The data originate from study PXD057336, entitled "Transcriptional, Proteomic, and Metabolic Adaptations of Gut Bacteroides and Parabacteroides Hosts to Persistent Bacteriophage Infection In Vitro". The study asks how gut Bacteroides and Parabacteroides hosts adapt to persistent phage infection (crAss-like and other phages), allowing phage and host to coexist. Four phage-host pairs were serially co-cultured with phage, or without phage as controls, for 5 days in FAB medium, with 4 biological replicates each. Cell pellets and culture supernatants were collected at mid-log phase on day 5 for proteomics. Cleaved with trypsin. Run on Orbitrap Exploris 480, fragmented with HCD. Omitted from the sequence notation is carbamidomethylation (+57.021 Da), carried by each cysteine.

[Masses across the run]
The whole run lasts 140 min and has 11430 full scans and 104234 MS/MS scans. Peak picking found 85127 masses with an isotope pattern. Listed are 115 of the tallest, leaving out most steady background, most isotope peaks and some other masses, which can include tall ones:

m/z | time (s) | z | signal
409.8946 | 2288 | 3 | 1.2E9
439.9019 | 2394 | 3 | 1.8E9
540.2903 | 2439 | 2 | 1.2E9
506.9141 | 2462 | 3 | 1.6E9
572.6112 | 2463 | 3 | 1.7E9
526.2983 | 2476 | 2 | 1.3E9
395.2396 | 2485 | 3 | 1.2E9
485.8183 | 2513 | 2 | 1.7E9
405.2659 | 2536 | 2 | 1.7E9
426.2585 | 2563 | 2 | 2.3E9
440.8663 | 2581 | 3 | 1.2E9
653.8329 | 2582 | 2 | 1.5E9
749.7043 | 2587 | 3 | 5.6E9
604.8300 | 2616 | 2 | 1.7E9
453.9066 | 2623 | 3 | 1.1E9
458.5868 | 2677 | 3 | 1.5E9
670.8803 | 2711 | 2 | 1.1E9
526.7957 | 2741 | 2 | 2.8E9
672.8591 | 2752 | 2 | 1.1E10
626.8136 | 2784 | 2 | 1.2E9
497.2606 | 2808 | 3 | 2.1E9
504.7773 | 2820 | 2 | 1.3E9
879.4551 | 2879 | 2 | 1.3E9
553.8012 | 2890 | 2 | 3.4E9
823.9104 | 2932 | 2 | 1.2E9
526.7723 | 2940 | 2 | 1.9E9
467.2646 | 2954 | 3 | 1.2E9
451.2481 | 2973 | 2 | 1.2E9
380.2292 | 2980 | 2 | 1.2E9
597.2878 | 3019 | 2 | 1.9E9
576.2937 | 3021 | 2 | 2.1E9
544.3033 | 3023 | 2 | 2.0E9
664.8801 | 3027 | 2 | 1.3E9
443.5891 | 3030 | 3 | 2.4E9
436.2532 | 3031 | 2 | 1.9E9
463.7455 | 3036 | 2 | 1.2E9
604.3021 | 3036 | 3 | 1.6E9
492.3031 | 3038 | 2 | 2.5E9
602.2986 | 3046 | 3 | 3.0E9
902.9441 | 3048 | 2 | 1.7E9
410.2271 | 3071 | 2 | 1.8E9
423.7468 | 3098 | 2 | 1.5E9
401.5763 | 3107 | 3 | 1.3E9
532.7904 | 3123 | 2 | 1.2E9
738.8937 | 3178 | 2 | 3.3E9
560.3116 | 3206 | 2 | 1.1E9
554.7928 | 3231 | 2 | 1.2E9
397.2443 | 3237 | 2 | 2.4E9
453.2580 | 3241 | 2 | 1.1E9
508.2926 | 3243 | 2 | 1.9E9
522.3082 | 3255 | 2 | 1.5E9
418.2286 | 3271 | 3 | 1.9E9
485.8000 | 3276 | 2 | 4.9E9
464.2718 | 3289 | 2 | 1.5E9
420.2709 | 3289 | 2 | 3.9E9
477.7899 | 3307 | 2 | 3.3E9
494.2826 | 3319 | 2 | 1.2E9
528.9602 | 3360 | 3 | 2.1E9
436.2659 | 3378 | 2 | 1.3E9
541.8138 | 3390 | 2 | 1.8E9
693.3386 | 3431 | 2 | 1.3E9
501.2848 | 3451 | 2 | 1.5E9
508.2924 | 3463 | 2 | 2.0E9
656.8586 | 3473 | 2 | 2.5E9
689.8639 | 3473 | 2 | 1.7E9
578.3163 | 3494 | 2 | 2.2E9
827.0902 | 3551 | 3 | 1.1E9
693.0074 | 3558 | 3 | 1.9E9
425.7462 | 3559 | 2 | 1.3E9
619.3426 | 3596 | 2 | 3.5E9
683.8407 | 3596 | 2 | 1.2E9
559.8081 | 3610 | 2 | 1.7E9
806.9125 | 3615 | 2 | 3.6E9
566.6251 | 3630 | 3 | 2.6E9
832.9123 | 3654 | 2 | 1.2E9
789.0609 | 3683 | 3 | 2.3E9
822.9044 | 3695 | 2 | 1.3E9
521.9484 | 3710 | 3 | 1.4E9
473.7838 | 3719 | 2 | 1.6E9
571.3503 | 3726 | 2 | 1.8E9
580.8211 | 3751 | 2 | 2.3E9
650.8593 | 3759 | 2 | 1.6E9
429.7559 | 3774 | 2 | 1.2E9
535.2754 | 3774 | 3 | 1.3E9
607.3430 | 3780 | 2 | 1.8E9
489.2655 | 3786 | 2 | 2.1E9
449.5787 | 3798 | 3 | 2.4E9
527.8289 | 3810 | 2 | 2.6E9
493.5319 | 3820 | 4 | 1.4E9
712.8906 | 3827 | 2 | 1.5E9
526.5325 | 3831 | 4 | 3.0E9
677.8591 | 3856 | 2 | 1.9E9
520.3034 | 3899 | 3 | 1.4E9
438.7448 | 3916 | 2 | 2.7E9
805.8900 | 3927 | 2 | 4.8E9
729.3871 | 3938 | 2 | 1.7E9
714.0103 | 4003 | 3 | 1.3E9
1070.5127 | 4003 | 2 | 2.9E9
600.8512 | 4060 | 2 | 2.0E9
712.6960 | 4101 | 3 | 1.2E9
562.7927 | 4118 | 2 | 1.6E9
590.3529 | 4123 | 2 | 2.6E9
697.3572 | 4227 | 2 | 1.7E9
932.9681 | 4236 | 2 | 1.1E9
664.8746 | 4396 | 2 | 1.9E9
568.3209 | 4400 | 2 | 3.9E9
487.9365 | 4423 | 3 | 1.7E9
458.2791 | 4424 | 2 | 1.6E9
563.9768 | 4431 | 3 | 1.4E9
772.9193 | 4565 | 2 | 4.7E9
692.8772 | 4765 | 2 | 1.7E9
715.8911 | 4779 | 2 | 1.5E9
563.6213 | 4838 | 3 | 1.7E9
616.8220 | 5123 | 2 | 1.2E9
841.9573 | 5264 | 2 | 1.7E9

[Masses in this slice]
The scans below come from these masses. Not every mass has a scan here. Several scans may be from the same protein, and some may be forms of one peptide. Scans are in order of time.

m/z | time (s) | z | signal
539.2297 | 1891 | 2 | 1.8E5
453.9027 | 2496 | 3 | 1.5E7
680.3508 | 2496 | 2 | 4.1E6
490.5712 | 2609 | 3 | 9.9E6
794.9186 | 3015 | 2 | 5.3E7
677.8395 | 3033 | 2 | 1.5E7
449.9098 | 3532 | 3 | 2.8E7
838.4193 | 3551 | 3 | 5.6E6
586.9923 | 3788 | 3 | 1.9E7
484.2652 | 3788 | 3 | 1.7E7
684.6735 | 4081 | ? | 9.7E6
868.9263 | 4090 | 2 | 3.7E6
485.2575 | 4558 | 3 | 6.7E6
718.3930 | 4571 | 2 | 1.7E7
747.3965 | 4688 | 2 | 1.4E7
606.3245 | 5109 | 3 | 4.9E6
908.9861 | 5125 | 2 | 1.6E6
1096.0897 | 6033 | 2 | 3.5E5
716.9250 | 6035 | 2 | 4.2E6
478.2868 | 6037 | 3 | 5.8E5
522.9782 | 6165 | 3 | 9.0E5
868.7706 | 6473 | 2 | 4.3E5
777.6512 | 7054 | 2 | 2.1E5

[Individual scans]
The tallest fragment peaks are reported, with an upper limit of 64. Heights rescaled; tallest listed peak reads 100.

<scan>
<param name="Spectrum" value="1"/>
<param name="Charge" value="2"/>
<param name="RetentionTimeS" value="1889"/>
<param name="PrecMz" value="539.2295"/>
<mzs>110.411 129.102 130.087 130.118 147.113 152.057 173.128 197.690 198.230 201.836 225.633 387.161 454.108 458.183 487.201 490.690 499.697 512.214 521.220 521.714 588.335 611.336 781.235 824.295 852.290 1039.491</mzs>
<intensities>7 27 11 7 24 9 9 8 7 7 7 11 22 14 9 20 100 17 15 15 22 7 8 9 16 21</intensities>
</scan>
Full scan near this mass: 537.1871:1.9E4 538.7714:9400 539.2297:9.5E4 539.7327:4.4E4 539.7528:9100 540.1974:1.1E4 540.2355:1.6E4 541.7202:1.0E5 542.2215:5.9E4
First choice: unidentified

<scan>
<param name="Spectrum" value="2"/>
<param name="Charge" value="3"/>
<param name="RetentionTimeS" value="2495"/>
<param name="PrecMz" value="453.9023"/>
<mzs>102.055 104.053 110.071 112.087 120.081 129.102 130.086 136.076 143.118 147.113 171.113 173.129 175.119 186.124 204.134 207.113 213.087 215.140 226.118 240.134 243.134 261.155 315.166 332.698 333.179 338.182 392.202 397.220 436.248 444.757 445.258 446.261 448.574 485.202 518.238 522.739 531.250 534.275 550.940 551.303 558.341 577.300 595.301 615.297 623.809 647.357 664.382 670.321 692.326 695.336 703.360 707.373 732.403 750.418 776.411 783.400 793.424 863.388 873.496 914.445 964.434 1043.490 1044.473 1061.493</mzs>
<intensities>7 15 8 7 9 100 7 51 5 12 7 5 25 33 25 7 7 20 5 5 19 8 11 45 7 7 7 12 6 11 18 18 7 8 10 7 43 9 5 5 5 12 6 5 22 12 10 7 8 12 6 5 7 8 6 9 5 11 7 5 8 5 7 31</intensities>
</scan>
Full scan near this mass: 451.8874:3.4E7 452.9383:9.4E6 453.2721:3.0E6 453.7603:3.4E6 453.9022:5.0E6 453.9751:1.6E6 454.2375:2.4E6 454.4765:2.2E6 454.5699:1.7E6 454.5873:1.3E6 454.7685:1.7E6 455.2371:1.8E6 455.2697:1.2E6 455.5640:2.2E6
First choice: IGKPTGNDMLEGK (prob. 0.99)
Source protein: Polyprenyl synthetase family protein (DW712_18995, A0A414L3I3, Bacteroides intestinalis)
Matched peaks: 147.113 [y1]; 204.134 [y2]; 333.179 [y3]; 446.261 [y4]; 577.300 [y5]; 692.326 [y6]; 863.388 [y8]; 964.434 [y9]; 1061.493 [y10]; 531.250 [y10++]; 595.301 [y11++]; 623.809 [y12++]; 171.113 [b2]; 783.400 [b8]; 392.202 [b8++]; 914.445 [b9]; 129.102 [y1-H2O]; 130.086 [y1-NH3]; 186.124 [y2-H2O]; 315.166 [y3-H2O]; 1043.490 [y10-H2O]; 1044.473 [y10-NH3]; 522.739 [y10-NH3++]; 615.297 [y12-NH3++]; 143.118 [a2]; 485.202 [internal-PTGND]; 102.055 [Imm-E]; 104.053 [Imm-M]

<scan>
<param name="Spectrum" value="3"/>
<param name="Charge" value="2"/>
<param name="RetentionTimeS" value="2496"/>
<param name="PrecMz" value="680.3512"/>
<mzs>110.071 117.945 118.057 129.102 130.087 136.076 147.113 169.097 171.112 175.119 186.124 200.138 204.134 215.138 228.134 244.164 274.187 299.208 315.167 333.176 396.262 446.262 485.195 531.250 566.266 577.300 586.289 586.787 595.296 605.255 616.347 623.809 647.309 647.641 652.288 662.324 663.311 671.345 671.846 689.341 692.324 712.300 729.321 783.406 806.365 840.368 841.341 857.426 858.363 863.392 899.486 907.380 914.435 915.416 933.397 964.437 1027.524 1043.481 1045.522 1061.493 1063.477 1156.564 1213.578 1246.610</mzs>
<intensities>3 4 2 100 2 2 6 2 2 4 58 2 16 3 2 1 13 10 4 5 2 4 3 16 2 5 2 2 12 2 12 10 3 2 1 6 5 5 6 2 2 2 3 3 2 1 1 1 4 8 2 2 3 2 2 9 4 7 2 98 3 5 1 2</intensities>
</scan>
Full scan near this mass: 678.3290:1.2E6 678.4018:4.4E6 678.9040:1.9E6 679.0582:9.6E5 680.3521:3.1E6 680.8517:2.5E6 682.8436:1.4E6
Same neutral mass as scan 2, in a different charge state and at about the same time. The peaks in common include that scan's y5, y6, y8, y9, y10, y10++, y11++ and y12++.
First choice: IGKPTGNDMLEGK (prob. 0.99)
Source protein: Polyprenyl synthetase family protein (DW712_18995, A0A414L3I3, Bacteroides intestinalis)
Matched peaks: 147.113 [y1]; 204.134 [y2]; 333.176 [y3]; 446.262 [y4]; 577.300 [y5]; 692.324 [y6]; 806.365 [y7]; 863.392 [y8]; 964.437 [y9]; 1061.493 [y10]; 531.250 [y10++]; 595.296 [y11++]; 1246.610 [y12]; 623.809 [y12++]; 171.112 [b2]; 299.208 [b3]; 396.262 [b4]; 783.406 [b8]; 914.435 [b9]; 1027.524 [b10]; 1156.564 [b11]; 1213.578 [b12]; 129.102 [y1-H2O]; 130.087 [y1-NH3]; 186.124 [y2-H2O]; 315.167 [y3-H2O]; 1043.481 [y10-H2O]; 586.289 [y11-H2O++]; 586.787 [y11-NH3++]; 671.345 [precursor-H2O++]; 485.195 [internal-PTGND]; 671.846 [precursor-H2O++ M+1]

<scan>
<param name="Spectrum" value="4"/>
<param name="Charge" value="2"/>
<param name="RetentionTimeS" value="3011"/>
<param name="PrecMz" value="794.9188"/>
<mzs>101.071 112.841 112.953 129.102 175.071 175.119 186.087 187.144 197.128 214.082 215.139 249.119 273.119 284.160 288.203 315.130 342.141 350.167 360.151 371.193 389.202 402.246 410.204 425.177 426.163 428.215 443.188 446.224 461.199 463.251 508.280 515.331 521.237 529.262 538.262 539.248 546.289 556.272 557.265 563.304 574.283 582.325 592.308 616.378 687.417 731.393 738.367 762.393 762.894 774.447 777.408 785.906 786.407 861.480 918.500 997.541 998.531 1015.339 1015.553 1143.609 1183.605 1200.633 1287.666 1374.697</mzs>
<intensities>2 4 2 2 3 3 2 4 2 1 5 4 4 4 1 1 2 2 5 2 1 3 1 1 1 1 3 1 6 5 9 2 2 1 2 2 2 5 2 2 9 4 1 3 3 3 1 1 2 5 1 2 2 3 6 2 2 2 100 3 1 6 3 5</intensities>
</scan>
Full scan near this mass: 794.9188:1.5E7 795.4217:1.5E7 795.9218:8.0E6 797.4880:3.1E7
First choice: ITSSGQPGSSATINIR (prob. 0.99)
Source protein: Vitamin B12 transporter BtuB (btuB_13, A0A6N2WWY2, Bacteroides intestinalis)
Matched peaks: 175.119 [y1]; 288.203 [y2]; 402.246 [y3]; 515.331 [y4]; 616.378 [y5]; 687.417 [y6]; 774.447 [y7]; 861.480 [y8]; 918.500 [y9]; 1015.553 [y10]; 508.280 [y10++]; 1143.609 [y11]; 1200.633 [y12]; 1287.666 [y13]; 1374.697 [y14]; 215.139 [b2]; 389.202 [b4]; 446.224 [b5]; 574.283 [b6]; 997.541 [y10-H2O]; 998.531 [y10-NH3]; 563.304 [y11-H2O++]; 1183.605 [y12-NH3]; 592.308 [y12-NH3++]; 197.128 [b2-H2O]; 284.160 [b3-H2O]; 371.193 [b4-H2O]; 428.215 [b5-H2O]; 556.272 [b6-H2O]; 187.144 [a2]; 546.289 [a6]; 785.906 [precursor-H2O++]; 786.407 [precursor-NH3++]; 175.071 [internal-SS]; 186.087 [internal-GQ]; 273.119 [internal-SGQ]; 360.151 [internal-SSGQ]; 101.071 [Imm-Q]

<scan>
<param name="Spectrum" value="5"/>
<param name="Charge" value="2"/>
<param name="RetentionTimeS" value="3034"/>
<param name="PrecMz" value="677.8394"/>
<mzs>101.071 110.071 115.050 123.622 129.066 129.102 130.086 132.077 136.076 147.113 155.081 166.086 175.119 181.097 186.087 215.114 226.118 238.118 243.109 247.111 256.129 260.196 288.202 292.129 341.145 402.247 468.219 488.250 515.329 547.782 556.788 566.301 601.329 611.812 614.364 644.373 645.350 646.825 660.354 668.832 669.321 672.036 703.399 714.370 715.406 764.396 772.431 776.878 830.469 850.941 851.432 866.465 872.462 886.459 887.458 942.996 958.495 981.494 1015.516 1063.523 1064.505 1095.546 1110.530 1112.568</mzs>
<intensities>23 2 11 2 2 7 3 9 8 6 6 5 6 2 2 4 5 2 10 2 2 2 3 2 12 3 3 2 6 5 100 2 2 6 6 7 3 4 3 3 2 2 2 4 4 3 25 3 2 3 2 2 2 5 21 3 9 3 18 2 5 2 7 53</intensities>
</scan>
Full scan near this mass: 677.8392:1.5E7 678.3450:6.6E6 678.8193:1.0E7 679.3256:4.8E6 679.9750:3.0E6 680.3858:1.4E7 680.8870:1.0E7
First choice: GGQPGADGAELNIR (prob. 0.99)
Source protein: TonB-dependent receptor (DWX27_16325, A0AAQ0LMQ8, Bacteroides intestinalis)
Matched peaks: 175.119 [y1]; 288.202 [y2]; 402.247 [y3]; 515.329 [y4]; 644.373 [y5]; 715.406 [y6]; 772.431 [y7]; 887.458 [y8]; 958.495 [y9]; 1015.516 [y10]; 1112.568 [y11]; 556.788 [y11++]; 115.050 [b2]; 243.109 [b3]; 468.219 [b6]; 1095.546 [y11-NH3]; 547.782 [y11-H2O++]; 611.812 [y12-H2O++]; 215.114 [a3]; 668.832 [precursor-H2O++]; 669.321 [precursor-NH3++]; 129.066 [internal-GA]; 155.081 [internal-PG]; 186.087 [internal-GQ]; 226.118 [internal-QP]; 341.145 [internal-PGAD]; 101.071 [Imm-Q]
Likely also present: VM[Oxidation]EDYGAVTEVK (2+, m/z 678.82): 147.113 [y1]; 247.111 [b2]; 703.399 [y7]; 866.465 [y8]; 981.494 [y9]; 1110.530 [y10]

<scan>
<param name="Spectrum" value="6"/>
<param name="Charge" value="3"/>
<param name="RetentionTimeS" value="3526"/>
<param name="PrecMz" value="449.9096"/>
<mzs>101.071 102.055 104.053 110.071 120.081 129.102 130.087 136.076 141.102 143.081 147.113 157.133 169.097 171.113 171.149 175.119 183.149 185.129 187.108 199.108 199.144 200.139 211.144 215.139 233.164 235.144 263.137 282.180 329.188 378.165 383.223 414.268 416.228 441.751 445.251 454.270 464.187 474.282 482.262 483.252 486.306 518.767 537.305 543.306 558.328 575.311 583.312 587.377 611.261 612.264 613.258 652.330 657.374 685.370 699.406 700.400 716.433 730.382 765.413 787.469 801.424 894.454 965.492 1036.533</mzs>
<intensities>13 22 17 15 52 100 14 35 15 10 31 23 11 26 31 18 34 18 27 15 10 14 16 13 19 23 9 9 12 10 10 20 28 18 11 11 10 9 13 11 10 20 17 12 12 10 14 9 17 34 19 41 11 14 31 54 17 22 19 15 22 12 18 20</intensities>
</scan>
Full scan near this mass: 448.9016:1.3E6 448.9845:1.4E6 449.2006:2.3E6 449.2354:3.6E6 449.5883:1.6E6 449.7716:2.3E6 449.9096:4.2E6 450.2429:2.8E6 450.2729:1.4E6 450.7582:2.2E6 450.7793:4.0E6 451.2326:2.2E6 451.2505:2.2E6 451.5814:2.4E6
First choice: TPIAAELDDFKK (prob. 0.99)
Source protein: Polyprenyl synthetase family protein (DW712_18995, A0A414L3I3, Bacteroides intestinalis)
Matched peaks: 147.113 [y1]; 537.305 [y4]; 652.330 [y5]; 765.413 [y6]; 894.454 [y7]; 965.492 [y8]; 483.252 [y8++]; 1036.533 [y9]; 518.767 [y9++]; 575.311 [y10++]; 416.228 [y11+++]; 199.108 [b2]; 383.223 [b4]; 454.270 [b5]; 583.312 [b6]; 129.102 [y1-H2O]; 130.087 [y1-NH3]; 171.113 [a2]; 282.180 [internal-PIA]; 482.262 [internal-PIAAE]; 102.055 [Imm-E]; 120.081 [Imm-F]

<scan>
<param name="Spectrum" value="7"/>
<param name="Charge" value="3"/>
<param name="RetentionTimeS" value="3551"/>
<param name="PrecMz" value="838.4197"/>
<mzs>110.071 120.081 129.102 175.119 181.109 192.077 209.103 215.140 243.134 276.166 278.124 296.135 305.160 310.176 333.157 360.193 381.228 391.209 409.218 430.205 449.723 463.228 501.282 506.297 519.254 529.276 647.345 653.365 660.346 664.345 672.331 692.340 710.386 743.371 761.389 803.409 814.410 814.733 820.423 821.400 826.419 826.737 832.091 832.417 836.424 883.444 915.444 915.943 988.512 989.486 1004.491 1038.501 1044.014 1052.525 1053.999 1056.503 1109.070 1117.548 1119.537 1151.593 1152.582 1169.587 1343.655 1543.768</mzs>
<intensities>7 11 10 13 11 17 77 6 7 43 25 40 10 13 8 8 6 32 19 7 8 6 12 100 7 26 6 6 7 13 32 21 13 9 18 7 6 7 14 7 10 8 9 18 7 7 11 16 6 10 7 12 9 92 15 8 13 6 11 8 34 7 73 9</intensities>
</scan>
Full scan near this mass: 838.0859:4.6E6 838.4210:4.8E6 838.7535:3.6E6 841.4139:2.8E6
First choice: AHSLPSTFGASLPEENINKQDTR at M+1 (prob. 0.99)
Source protein: TonB-dependent receptor (DWX27_16325, A0AAQ0LMQ8, Bacteroides intestinalis)
Matched peaks: 175.119 [y1]; 276.166 [y2]; 519.254 [y4]; 647.345 [y5]; 761.389 [y6]; 988.512 [y8]; 1117.548 [y9]; 1343.655 [y11]; 672.331 [y11++]; 1543.768 [y13]; 836.424 [y15++]; 1052.525 [y19++]; 1109.070 [y20++]; 1152.582 [y21++]; 814.410 [y22+++]; 209.103 [b2]; 296.135 [b3]; 409.218 [b4]; 449.723 [b9++]; 1056.503 [b11]; 1169.587 [b12]; 743.371 [y6-H2O]; 1044.014 [y19-NH3++]; 278.124 [b3-H2O]; 391.209 [b4-H2O]; 1038.501 [b11-H2O]; 1151.593 [b12-H2O]; 181.109 [a2]; 832.091 [precursor-H2O+++]; 832.417 [precursor-NH3+++]; 110.071 [Imm-H]; 120.081 [Imm-F]

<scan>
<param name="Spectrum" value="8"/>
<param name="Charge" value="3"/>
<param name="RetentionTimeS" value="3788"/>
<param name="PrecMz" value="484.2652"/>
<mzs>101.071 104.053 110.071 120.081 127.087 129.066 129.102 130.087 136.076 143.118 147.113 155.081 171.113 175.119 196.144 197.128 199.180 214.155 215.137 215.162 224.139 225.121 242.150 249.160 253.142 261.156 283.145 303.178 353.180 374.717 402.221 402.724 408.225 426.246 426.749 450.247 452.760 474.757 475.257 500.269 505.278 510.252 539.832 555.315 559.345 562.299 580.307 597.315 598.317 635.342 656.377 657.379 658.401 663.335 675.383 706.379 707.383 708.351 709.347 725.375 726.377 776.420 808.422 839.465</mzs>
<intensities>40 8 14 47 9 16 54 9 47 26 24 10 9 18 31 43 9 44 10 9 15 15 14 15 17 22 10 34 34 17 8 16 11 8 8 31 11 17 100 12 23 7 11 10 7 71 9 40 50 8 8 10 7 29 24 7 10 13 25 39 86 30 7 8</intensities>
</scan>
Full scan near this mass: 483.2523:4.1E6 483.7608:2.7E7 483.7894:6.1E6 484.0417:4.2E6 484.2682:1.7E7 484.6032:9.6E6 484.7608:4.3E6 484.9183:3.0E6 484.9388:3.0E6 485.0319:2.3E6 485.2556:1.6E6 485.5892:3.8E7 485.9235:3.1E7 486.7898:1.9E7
First choice: LYKEEILGPFNK (prob. 0.90)
Source protein: DUF4302 domain-containing protein (DWX27_11285, A0AAQ0RSR1, Bacteroides intestinalis)
Matched peaks: 147.113 [y1]; 261.156 [y2]; 408.225 [y3]; 505.278 [y4]; 253.142 [y4++]; 562.299 [y5]; 675.383 [y6]; 663.335 [b5]; 776.420 [b6]; 129.102 [y1-H2O]; 130.087 [y1-NH3]; 249.160 [a2]; 635.342 [a5]; 500.269 [internal-KEEI]; 120.081 [Imm-F]; 136.076 [Imm-Y]
Likely also present: QIQFFGAR (2+, m/z 483.76): 175.119 [y1]; 242.150 [b2]; 303.178 [y3]; 450.247 [y4]; 597.315 [y5]; 725.375 [y6]

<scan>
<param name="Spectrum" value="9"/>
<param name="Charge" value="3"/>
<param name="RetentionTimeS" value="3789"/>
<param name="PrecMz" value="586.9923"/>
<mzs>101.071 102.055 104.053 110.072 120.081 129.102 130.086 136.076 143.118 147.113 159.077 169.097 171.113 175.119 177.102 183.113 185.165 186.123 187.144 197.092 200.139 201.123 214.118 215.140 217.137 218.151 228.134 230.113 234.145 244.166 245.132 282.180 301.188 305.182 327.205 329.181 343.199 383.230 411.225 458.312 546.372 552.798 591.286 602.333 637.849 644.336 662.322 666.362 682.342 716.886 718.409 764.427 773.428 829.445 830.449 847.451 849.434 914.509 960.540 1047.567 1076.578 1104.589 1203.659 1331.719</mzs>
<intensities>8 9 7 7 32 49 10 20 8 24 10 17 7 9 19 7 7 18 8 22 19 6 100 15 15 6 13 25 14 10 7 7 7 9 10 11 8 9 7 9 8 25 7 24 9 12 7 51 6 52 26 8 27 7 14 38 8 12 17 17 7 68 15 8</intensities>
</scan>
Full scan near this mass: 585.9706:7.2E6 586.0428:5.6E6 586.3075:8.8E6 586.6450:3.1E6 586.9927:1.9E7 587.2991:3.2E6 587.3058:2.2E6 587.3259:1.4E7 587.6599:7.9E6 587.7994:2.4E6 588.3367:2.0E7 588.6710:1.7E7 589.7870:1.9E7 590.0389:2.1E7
First choice: VNLTGAVGSIEGDKLASK (prob. 0.99)
Source protein: TonB-dependent receptor (DWX27_16325, A0AAQ0LMQ8, Bacteroides intestinalis)
Matched peaks: 147.113 [y1]; 234.145 [y2]; 305.182 [y3]; 718.409 [y7]; 847.451 [y8]; 960.540 [y9]; 1047.567 [y10]; 1104.589 [y11]; 552.798 [y11++]; 1203.659 [y12]; 602.333 [y12++]; 637.849 [y13++]; 1331.719 [y14]; 666.362 [y14++]; 716.886 [y15++]; 773.428 [y16++]; 830.449 [y17++]; 214.118 [b2]; 327.205 [b3]; 129.102 [y1-H2O]; 130.086 [y1-NH3]; 201.123 [y4-NH3++]; 829.445 [y8-H2O]; 764.427 [y16-H2O++]; 197.092 [b2-NH3]; 411.225 [b4-NH3]; 186.123 [a2]; 143.118 [internal-AV-CO]; 159.077 [internal-TG]; 171.113 [internal-AV]; 187.144 [internal-LT-CO]; 200.139 [internal-NL-CO]; 215.140 [internal-LT]; 228.134 [internal-NL]; 230.113 [internal-TGA]; 329.181 [internal-NLT]; 343.199 [internal-LTGA]; 102.055 [Imm-E]

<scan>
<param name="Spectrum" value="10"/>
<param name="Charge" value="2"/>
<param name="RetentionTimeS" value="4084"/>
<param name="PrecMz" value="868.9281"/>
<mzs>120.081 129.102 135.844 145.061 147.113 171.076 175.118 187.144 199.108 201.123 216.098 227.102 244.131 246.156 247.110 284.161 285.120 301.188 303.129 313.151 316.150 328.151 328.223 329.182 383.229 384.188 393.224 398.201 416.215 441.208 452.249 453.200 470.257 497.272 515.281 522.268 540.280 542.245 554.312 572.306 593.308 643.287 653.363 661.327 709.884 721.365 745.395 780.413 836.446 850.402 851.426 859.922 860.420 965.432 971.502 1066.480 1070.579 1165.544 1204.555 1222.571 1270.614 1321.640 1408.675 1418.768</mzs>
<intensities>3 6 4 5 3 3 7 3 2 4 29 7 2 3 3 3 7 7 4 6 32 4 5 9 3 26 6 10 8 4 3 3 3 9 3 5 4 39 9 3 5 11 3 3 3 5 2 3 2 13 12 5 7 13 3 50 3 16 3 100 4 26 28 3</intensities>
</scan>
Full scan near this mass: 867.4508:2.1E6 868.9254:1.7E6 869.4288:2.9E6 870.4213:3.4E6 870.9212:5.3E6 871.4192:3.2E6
First choice: SGALSVGVTDEQAEFAR (prob. 0.99)
Source protein: Polyprenyl synthetase family protein (DW712_18995, A0A414L3I3, Bacteroides intestinalis)
Matched peaks: 175.118 [y1]; 246.156 [y2]; 393.224 [y3]; 522.268 [y4]; 593.308 [y5]; 721.365 [y6]; 850.402 [y7]; 965.432 [y8]; 1066.480 [y9]; 1165.544 [y10]; 1222.571 [y11]; 1321.640 [y12]; 661.327 [y12++]; 1408.675 [y13]; 145.061 [b2]; 216.098 [b3]; 329.182 [b4]; 416.215 [b5]; 515.281 [b6]; 572.306 [b7]; 1204.555 [y11-H2O]; 398.201 [b5-H2O]; 497.272 [b6-H2O]; 653.363 [b8-H2O]; 301.188 [a4]; 859.922 [precursor-H2O++]; 860.420 [precursor-NH3++]; 201.123 [internal-LS]; 244.131 [internal-SVG]; 316.150 [internal-VTD]; 120.081 [Imm-F]

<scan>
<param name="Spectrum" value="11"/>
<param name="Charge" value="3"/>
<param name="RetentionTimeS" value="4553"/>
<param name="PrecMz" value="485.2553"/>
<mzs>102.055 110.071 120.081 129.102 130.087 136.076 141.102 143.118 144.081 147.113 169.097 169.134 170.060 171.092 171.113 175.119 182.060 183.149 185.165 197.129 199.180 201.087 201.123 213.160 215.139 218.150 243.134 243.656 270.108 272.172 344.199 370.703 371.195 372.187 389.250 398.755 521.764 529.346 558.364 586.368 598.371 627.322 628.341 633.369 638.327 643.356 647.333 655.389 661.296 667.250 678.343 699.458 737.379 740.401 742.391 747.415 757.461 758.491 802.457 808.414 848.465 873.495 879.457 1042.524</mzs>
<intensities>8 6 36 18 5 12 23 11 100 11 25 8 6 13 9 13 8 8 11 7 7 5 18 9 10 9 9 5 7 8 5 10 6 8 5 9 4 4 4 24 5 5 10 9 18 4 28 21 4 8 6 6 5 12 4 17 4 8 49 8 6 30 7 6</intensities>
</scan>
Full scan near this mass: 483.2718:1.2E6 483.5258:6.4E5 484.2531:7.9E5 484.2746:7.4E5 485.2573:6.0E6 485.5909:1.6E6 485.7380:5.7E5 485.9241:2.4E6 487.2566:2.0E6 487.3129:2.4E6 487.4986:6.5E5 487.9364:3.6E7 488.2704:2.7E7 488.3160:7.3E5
First choice: unassigned

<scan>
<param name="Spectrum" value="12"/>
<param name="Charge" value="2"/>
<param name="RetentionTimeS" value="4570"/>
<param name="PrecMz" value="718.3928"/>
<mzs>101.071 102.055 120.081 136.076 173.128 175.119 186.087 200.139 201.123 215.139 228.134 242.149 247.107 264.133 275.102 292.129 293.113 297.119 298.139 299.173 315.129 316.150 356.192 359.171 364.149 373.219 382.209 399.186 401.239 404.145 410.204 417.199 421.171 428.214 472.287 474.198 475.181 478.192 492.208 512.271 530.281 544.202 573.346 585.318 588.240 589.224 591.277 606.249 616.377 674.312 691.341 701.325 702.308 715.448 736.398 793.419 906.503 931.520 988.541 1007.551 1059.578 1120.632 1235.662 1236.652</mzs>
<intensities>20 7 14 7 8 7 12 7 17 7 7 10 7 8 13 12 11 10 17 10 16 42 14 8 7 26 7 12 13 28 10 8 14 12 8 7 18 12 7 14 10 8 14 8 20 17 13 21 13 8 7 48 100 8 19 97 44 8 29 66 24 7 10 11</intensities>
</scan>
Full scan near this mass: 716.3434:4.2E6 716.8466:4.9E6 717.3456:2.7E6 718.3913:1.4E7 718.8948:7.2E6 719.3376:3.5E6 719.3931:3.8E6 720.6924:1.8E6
First choice: LSDITLGYTVPTR (prob. 0.99)
Source protein: Vitamin B12 transporter BtuB (btuB_13, A0A6N2WWY2, Bacteroides intestinalis)
Matched peaks: 175.119 [y1]; 373.219 [y3]; 472.287 [y4]; 736.398 [y6]; 793.419 [y7]; 906.503 [y8]; 1007.551 [y9]; 1120.632 [y10]; 1235.662 [y11]; 201.123 [b2]; 316.150 [b3]; 530.281 [b5]; 356.192 [y3-NH3]; 298.139 [b3-H2O]; 512.271 [b5-H2O]; 173.128 [a2]; 417.199 [internal-SDIT]; 136.076 [Imm-Y]

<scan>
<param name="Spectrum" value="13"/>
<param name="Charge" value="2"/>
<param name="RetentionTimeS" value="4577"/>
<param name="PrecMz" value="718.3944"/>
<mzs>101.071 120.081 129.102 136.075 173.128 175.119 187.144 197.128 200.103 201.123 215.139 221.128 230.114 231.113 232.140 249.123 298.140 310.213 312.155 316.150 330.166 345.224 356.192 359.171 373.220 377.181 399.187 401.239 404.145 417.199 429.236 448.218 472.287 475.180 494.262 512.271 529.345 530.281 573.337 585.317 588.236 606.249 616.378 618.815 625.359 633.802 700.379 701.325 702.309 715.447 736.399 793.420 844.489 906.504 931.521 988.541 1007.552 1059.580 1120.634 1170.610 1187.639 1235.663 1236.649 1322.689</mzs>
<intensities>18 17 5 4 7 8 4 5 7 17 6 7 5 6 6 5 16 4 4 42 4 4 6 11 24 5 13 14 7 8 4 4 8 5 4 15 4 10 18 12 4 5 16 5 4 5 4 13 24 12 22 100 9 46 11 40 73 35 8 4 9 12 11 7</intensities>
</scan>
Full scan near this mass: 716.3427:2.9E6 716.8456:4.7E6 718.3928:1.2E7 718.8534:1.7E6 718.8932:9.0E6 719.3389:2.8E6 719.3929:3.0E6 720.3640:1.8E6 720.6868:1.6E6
Same precursor as scan 12 and at about the same time. The peaks in common include that scan's y3, y4, y6, y7, y8, y9, y10 and y11.
First choice: LSDITLGYTVPTR (prob. 0.99)
Source protein: Vitamin B12 transporter BtuB (btuB_13, A0A6N2WWY2, Bacteroides intestinalis)
Matched peaks: 175.119 [y1]; 373.220 [y3]; 472.287 [y4]; 573.337 [y5]; 736.399 [y6]; 793.420 [y7]; 906.504 [y8]; 1007.552 [y9]; 1120.634 [y10]; 1235.663 [y11]; 1322.689 [y12]; 201.123 [b2]; 316.150 [b3]; 429.236 [b4]; 530.281 [b5]; 356.192 [y3-NH3]; 298.140 [b3-H2O]; 512.271 [b5-H2O]; 625.359 [b6-H2O]; 173.128 [a2]; 401.239 [a4]; 187.144 [internal-IT-CO]; 197.128 [internal-VP]; 215.139 [internal-IT]; 312.155 [internal-DIT-H2O]; 330.166 [internal-DIT]; 417.199 [internal-SDIT]; 136.075 [Imm-Y]

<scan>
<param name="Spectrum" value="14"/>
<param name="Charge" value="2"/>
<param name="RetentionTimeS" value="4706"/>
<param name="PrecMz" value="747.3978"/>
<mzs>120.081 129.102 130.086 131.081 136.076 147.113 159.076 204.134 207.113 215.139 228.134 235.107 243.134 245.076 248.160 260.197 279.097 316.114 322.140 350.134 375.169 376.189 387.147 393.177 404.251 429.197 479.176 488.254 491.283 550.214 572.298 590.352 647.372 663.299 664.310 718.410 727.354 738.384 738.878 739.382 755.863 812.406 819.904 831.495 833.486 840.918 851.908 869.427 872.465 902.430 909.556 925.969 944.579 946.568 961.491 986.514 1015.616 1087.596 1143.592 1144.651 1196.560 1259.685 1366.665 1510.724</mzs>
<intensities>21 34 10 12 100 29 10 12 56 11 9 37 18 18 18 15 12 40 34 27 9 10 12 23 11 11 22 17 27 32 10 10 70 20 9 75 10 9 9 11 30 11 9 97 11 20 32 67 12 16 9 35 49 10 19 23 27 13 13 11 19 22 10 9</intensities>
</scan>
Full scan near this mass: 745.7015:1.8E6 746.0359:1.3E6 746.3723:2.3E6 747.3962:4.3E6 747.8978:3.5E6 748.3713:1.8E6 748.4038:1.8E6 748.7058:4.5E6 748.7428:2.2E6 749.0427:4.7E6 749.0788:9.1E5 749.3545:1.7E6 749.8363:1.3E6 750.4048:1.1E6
First choice: AYDEAILAGVSGVTK (prob. 0.99)
Source protein: Vitamin B12 transporter BtuB (btuB_13, A0A6N2WWY2, Bacteroides intestinalis)
Matched peaks: 147.113 [y1]; 248.160 [y2]; 404.251 [y4]; 491.283 [y5]; 590.352 [y6]; 647.372 [y7]; 718.410 [y8]; 831.495 [y9]; 944.579 [y10]; 1015.616 [y11]; 1144.651 [y12]; 1259.685 [y13]; 235.107 [b2]; 350.134 [b3]; 479.176 [b4]; 550.214 [b5]; 663.299 [b6]; 129.102 [y1-H2O]; 130.086 [y1-NH3]; 207.113 [a2]; 322.140 [a3]; 738.384 [precursor-H2O++]; 738.878 [precursor-NH3++]; 228.134 [internal-AGV]; 245.076 [internal-DE]; 279.097 [internal-YD]; 316.114 [internal-DEA]; 429.197 [internal-DEAI]; 136.076 [Imm-Y]; 739.382 [precursor-NH3++ M+1]
Likely also present: SAYALGGLGSGICQDKEEFLK (3+, m/z 748.37): 159.076 [b2]; 260.197 [y2]; 393.177 [b4]; 1196.560 [y9]; 1366.665 [y11]; 1510.724 [y13]

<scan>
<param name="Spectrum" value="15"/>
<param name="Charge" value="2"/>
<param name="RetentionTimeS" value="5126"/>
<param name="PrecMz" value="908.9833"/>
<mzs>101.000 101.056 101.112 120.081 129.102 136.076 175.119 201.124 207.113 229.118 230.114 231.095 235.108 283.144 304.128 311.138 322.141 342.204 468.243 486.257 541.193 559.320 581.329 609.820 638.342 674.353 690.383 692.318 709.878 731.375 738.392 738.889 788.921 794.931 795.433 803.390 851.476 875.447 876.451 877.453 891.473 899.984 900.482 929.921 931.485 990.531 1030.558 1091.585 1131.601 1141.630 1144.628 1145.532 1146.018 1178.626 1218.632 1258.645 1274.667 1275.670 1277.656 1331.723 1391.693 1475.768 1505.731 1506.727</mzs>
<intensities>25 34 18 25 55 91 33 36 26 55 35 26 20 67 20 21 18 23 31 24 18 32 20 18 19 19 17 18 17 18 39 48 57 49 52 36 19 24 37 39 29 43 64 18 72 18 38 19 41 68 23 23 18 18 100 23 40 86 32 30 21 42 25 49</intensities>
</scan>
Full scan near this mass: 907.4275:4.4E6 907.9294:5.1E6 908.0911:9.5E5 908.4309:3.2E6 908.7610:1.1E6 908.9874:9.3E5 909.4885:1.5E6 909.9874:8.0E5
First choice: DLLGSISTVKEDALAER (prob. 0.99)
Source protein: Vitamin B12 transporter BtuB (btuB_13, A0A6N2WWY2, Bacteroides intestinalis)
Matched peaks: 175.119 [y1]; 559.320 [y5]; 674.353 [y6]; 803.390 [y7]; 931.485 [y8]; 1030.558 [y9]; 1131.601 [y10]; 1218.632 [y11]; 609.820 [y11++]; 1331.723 [y12]; 709.878 [y13++]; 1475.768 [y14]; 738.392 [y14++]; 794.931 [y15++]; 851.476 [y16++]; 229.118 [b2]; 342.204 [b3]; 486.257 [b5]; 1258.645 [b12]; 468.243 [b5-H2O]; 581.329 [b6-H2O]; 201.124 [a2]; 899.984 [precursor-H2O++]; 900.482 [precursor-NH3++]; 738.889 [y14++ M+1]; 795.433 [y15++ M+1]

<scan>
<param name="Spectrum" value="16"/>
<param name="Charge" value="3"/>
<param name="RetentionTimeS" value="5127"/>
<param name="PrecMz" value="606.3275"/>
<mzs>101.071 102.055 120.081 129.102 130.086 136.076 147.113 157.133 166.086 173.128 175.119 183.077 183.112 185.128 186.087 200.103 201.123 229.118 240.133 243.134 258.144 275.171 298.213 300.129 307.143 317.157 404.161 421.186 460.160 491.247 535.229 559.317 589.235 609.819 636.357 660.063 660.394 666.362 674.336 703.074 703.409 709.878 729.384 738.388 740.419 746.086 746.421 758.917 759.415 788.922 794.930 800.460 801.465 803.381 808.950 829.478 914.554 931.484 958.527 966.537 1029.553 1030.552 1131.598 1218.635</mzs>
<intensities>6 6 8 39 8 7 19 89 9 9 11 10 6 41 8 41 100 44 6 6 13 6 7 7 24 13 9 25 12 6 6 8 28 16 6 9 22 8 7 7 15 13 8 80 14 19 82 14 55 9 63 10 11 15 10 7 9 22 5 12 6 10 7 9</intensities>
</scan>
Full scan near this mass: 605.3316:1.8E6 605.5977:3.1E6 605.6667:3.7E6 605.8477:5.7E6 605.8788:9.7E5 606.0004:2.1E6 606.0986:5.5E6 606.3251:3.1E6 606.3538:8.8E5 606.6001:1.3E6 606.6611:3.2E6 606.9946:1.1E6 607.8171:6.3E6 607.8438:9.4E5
Same neutral mass as scan 15, at another charge and at about the same time. Recurring here: that scan's y8, y9, y10, y11, y11++, y13++, y14++ and y15++.
First choice: DLLGSISTVKEDALAER (prob. 0.99)
Source protein: Vitamin B12 transporter BtuB (btuB_13, A0A6N2WWY2, Bacteroides intestinalis)
Matched peaks: 175.119 [y1]; 559.317 [y5]; 803.381 [y7]; 931.484 [y8]; 1030.552 [y9]; 1131.598 [y10]; 1218.635 [y11]; 609.819 [y11++]; 666.362 [y12++]; 709.878 [y13++]; 738.388 [y14++]; 794.930 [y15++]; 229.118 [b2]; 729.384 [y14-H2O++]; 201.123 [a2]; 240.133 [internal-LGS-H2O]; 258.144 [internal-LGS]; 102.055 [Imm-E]

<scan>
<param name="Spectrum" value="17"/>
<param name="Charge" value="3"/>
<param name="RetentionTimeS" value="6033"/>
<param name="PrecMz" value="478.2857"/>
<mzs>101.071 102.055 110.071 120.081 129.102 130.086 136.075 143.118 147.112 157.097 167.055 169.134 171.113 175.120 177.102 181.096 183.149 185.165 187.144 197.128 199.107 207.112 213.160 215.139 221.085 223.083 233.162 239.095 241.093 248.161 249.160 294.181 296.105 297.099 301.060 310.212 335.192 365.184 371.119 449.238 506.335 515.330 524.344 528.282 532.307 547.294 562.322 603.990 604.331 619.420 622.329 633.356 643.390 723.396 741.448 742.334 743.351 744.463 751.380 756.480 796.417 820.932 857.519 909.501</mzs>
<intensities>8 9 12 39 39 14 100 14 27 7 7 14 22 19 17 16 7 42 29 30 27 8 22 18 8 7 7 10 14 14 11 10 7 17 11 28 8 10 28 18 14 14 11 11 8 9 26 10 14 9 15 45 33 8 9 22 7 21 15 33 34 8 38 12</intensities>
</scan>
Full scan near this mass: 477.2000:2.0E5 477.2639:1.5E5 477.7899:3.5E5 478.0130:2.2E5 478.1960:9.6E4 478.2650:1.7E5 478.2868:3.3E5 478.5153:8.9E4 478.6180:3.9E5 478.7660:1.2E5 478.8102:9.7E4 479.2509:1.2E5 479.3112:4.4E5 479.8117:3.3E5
First choice: LTLPVLYALNSTK (prob. 0.99)
Source protein: Polyprenyl synthetase family protein (DW712_18995, A0A414L3I3, Bacteroides intestinalis)
Matched peaks: 147.112 [y1]; 248.161 [y2]; 335.192 [y3]; 449.238 [y4]; 562.322 [y5]; 633.356 [y6]; 796.417 [y7]; 909.501 [y8]; 215.139 [b2]; 524.344 [b5]; 129.102 [y1-H2O]; 130.086 [y1-NH3]; 197.128 [b2-H2O]; 310.212 [b3-H2O]; 506.335 [b5-H2O]; 619.420 [b6-H2O]; 187.144 [a2]; 136.075 [Imm-Y]

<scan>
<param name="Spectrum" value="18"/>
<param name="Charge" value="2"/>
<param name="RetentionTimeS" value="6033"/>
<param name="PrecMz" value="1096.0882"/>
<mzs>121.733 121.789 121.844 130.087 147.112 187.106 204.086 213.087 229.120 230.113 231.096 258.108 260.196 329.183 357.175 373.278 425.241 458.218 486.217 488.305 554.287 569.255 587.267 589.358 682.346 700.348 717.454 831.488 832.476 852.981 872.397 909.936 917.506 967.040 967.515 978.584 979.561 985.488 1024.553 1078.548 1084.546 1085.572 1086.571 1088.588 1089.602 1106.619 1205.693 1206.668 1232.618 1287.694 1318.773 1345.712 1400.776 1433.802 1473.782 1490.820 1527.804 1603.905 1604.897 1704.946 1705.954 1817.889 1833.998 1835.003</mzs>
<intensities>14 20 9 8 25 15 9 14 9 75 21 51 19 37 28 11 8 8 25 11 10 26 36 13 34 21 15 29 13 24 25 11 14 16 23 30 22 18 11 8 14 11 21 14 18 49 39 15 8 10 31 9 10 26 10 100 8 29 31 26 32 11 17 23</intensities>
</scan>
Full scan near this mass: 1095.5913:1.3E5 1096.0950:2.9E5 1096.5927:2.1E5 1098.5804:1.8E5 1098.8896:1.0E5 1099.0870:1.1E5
First choice: unassigned
A peptide near this m/z would explain some peaks: AADVETLGDLVQFNKTDLLK (2+, m/z 1095.58): 147.112 [y1]; 258.108 [b3]; 260.196 [y2]; 357.175 [b4]; 373.278 [y3]; 486.217 [b5]; 488.305 [y4]; 587.267 [b6]; 589.358 [y5]; 700.348 [b7]; 717.454 [y6]; 831.488 [y7]; 872.397 [b9]; 985.488 [b10]; 1084.546 [b11]; 1106.619 [y9]; 1205.693 [y10]; 1318.773 [y11]; 1433.802 [y12]; 1490.820 [y13]; 1603.905 [y14]; 1704.946 [y15]; 1817.889 [b17]; 1833.998 [y16]

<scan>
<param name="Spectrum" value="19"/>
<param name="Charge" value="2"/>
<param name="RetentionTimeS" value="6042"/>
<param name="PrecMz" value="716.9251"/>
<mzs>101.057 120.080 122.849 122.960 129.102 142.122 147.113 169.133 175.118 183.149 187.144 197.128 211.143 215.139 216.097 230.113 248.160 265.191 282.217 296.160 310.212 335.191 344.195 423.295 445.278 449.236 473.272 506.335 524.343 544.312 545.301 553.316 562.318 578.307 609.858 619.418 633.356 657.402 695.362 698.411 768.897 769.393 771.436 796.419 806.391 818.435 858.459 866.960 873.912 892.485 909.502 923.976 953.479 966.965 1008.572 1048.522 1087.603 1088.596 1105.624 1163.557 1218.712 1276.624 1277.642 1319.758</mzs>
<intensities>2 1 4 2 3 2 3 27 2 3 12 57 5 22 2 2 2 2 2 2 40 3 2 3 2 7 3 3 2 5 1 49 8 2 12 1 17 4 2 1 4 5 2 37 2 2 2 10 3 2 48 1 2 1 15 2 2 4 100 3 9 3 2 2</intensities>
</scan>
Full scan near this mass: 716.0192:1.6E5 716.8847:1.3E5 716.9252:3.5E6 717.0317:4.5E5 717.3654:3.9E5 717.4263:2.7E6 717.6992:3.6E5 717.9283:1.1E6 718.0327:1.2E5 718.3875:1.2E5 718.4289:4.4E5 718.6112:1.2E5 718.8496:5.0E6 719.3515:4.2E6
The same neutral mass as scan 17, at another charge and at about the same time. Recurring here: that scan's y1, y2, y3, y4, y5, y6, y7 and y8.
First choice: LTLPVLYALNSTK (prob. 0.99)
Source protein: Polyprenyl synthetase family protein (DW712_18995, A0A414L3I3, Bacteroides intestinalis)
Matched peaks: 147.113 [y1]; 248.160 [y2]; 335.191 [y3]; 449.236 [y4]; 562.318 [y5]; 633.356 [y6]; 796.419 [y7]; 909.502 [y8]; 1008.572 [y9]; 1105.624 [y10]; 553.316 [y10++]; 1218.712 [y11]; 609.858 [y11++]; 1319.758 [y12]; 215.139 [b2]; 524.343 [b5]; 129.102 [y1-H2O]; 544.312 [y5-H2O]; 1087.603 [y10-H2O]; 1088.596 [y10-NH3]; 197.128 [b2-H2O]; 310.212 [b3-H2O]; 506.335 [b5-H2O]; 619.418 [b6-H2O]; 187.144 [a2]; 183.149 [internal-LP-CO]; 211.143 [internal-LP]; 423.295 [internal-LPVL]; 473.272 [internal-PVLY]

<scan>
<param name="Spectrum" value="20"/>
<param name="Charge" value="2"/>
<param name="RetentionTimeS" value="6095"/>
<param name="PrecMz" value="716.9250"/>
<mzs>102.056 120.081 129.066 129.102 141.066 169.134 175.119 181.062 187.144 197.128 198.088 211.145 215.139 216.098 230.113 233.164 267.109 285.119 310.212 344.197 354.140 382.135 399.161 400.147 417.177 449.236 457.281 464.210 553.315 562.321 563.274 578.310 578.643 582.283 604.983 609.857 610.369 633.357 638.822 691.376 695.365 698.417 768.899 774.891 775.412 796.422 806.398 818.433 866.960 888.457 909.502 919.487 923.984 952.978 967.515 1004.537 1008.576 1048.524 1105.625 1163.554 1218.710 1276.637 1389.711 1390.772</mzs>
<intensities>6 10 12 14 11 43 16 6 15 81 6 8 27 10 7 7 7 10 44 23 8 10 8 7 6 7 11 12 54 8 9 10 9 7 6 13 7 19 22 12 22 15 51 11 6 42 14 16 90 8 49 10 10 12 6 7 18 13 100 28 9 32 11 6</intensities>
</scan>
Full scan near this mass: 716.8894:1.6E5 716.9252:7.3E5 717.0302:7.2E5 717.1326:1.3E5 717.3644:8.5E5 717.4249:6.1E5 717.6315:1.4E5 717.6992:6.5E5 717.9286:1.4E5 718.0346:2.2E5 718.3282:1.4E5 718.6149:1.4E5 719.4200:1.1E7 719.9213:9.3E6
The same neutral mass as scan 17, in a different charge state. The peaks in common include that scan's b2, y4, y5, y6, y7 and y8.
First choice: LTLPVLYALNSTK (prob. 0.99)
Source protein: Polyprenyl synthetase family protein (DW712_18995, A0A414L3I3, Bacteroides intestinalis)
Matched peaks: 449.236 [y4]; 562.321 [y5]; 633.357 [y6]; 796.422 [y7]; 909.502 [y8]; 1008.576 [y9]; 1105.625 [y10]; 553.315 [y10++]; 1218.710 [y11]; 609.857 [y11++]; 215.139 [b2]; 129.102 [y1-H2O]; 197.128 [b2-H2O]; 310.212 [b3-H2O]; 187.144 [a2]; 211.145 [internal-LP]
Likely also present: AGSSNPVFILDEIDKVSSDR (3+, m/z 717.03): 129.066 [b2]; 175.119 [y1]; 216.098 [b3]; 464.210 [y4]; 691.376 [y6]; 806.398 [y7]; 919.487 [y8]; 1048.524 [y9]; 1163.554 [y10]; 1276.637 [y11]

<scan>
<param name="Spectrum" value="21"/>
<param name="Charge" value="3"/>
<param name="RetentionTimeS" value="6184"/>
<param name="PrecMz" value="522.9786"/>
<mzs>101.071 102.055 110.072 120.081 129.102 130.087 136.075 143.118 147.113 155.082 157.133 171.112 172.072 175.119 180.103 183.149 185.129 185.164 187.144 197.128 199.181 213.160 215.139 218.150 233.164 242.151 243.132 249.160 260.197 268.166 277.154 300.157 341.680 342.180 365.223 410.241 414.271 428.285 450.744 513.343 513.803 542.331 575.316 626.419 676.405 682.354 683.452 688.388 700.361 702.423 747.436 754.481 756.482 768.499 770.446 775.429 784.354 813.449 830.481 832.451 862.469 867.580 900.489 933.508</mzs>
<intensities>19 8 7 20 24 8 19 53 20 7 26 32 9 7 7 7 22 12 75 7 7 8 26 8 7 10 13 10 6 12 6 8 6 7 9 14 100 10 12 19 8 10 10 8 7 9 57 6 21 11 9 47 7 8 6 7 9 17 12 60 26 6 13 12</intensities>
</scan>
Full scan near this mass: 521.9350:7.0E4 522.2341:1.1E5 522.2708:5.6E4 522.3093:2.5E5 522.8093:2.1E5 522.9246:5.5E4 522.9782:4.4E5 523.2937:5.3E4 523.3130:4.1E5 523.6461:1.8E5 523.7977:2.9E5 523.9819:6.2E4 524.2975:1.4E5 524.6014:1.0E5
First choice: AVGNVTSALAGLVPGLK (prob. 0.99)
Source protein: TonB-dependent receptor (DWX27_16325, A0AAQ0LMQ8, Bacteroides intestinalis)
Matched peaks: 147.113 [y1]; 260.197 [y2]; 414.271 [y4]; 513.343 [y5]; 626.419 [y6]; 683.452 [y7]; 754.481 [y8]; 867.580 [y9]; 171.112 [b2]; 342.180 [b4]; 700.361 [b8]; 813.449 [b9]; 129.102 [y1-H2O]; 130.087 [y1-NH3]; 682.354 [b8-H2O]; 143.118 [a2]; 242.151 [internal-LAG]; 268.166 [internal-PGL]

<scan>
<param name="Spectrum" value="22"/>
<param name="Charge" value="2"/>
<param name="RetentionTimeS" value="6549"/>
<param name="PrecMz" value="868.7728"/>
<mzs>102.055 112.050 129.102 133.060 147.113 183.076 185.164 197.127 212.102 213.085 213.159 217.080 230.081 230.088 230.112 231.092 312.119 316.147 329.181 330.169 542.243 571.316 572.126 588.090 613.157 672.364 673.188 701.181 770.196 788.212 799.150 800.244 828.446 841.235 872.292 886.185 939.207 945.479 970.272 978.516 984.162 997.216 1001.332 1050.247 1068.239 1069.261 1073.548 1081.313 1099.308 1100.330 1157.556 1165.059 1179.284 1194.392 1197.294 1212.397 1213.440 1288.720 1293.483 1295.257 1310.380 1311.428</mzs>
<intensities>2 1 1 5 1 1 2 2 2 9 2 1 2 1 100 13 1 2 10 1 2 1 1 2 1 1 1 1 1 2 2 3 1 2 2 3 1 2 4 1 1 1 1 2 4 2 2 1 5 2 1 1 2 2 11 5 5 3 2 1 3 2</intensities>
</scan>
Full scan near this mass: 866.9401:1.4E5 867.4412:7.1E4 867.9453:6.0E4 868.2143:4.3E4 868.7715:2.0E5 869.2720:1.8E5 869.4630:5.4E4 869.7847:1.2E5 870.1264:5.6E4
First choice: not identified

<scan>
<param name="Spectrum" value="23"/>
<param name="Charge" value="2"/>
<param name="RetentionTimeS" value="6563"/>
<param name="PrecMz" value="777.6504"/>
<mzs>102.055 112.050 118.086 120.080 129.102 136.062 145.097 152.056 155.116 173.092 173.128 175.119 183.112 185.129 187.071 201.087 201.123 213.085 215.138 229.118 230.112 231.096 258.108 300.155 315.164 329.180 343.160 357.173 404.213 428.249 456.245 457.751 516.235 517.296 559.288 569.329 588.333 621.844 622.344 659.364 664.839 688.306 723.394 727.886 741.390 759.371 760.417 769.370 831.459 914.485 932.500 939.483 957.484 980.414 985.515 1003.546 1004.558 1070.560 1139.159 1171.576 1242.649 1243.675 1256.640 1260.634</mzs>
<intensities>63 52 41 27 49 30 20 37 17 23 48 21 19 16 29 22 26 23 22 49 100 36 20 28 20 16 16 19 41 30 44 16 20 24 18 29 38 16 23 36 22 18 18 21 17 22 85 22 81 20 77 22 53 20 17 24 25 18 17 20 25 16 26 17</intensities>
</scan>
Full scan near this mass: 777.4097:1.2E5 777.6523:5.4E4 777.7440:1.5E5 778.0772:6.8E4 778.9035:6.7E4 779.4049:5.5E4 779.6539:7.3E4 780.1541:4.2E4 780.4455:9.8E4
First choice: no reliable match
A peptide near this m/z would explain some peaks: IGEGVIATSELADAATATAAIAADK (3+, m/z 777.41): 300.155 [b3]; 404.213 [y4]; 456.245 [b5]; 517.296 [y5]; 569.329 [b6]; 588.333 [y6]; 760.417 [y8]; 831.459 [y9]; 932.500 [y10]; 957.484 [b10]; 1003.546 [y11]; 1256.640 [b13]

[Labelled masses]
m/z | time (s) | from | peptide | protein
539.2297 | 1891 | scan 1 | no label | -
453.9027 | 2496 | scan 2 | IGKPTGNDMLEGK | Polyprenyl synthetase family protein (A0A414L3I3)
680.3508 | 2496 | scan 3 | IGKPTGNDMLEGK | Polyprenyl synthetase family protein (A0A414L3I3)
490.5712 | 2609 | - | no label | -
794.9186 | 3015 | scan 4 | ITSSGQPGSSATINIR | Vitamin B12 transporter BtuB (A0A6N2WWY2)
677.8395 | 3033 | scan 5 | GGQPGADGAELNIR | TonB-dependent receptor (A0AAQ0LMQ8)
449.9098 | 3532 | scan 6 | TPIAAELDDFKK | Polyprenyl synthetase family protein (A0A414L3I3)
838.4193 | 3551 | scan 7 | AHSLPSTFGASLPEENINKQDTR at M+1 | TonB-dependent receptor (A0AAQ0LMQ8)
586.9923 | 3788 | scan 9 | VNLTGAVGSIEGDKLASK | TonB-dependent receptor (A0AAQ0LMQ8)
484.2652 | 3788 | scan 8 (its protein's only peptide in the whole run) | LYKEEILGPFNK | DUF4302 domain-containing protein (A0AAQ0RSR1) (rests on one peptide)
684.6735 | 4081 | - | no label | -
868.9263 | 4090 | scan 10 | SGALSVGVTDEQAEFAR | Polyprenyl synthetase family protein (A0A414L3I3)
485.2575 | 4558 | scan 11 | no label | -
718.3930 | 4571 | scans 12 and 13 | LSDITLGYTVPTR | Vitamin B12 transporter BtuB (A0A6N2WWY2)
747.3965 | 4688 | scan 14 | AYDEAILAGVSGVTK | Vitamin B12 transporter BtuB (A0A6N2WWY2)
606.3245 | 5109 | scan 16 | DLLGSISTVKEDALAER | Vitamin B12 transporter BtuB (A0A6N2WWY2)
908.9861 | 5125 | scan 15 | DLLGSISTVKEDALAER | Vitamin B12 transporter BtuB (A0A6N2WWY2)
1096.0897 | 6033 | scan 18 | no label | -
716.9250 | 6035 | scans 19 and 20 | LTLPVLYALNSTK | Polyprenyl synthetase family protein (A0A414L3I3)
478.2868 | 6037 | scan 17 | LTLPVLYALNSTK | Polyprenyl synthetase family protein (A0A414L3I3)
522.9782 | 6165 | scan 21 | AVGNVTSALAGLVPGLK | TonB-dependent receptor (A0AAQ0LMQ8)
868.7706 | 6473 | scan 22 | no label | -
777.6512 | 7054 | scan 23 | no label | -

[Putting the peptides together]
- Scans 2, 3, 6, 10, 17, 19 and 20: 4 peptides of Polyprenyl synthetase family protein (DW712_18995, A0A414L3I3, Bacteroides intestinalis). These scans cover residues 9-20, 182-198 and 223-248 of its 324 residues.
- Scans 4, 12, 13, 14, 15 and 16: 4 peptides of Vitamin B12 transporter BtuB (btuB_13, A0A6N2WWY2, Bacteroides intestinalis). These scans cover residues 116-132, 150-165, 262-276 and 926-938 of its 999 residues.
- Scans 5, 7, 9 and 21: 4 peptides of TonB-dependent receptor (DWX27_16325, A0AAQ0LMQ8, Bacteroides intestinalis). These scans cover residues 130-164, 169-182 and 739-761 of its 1036 residues.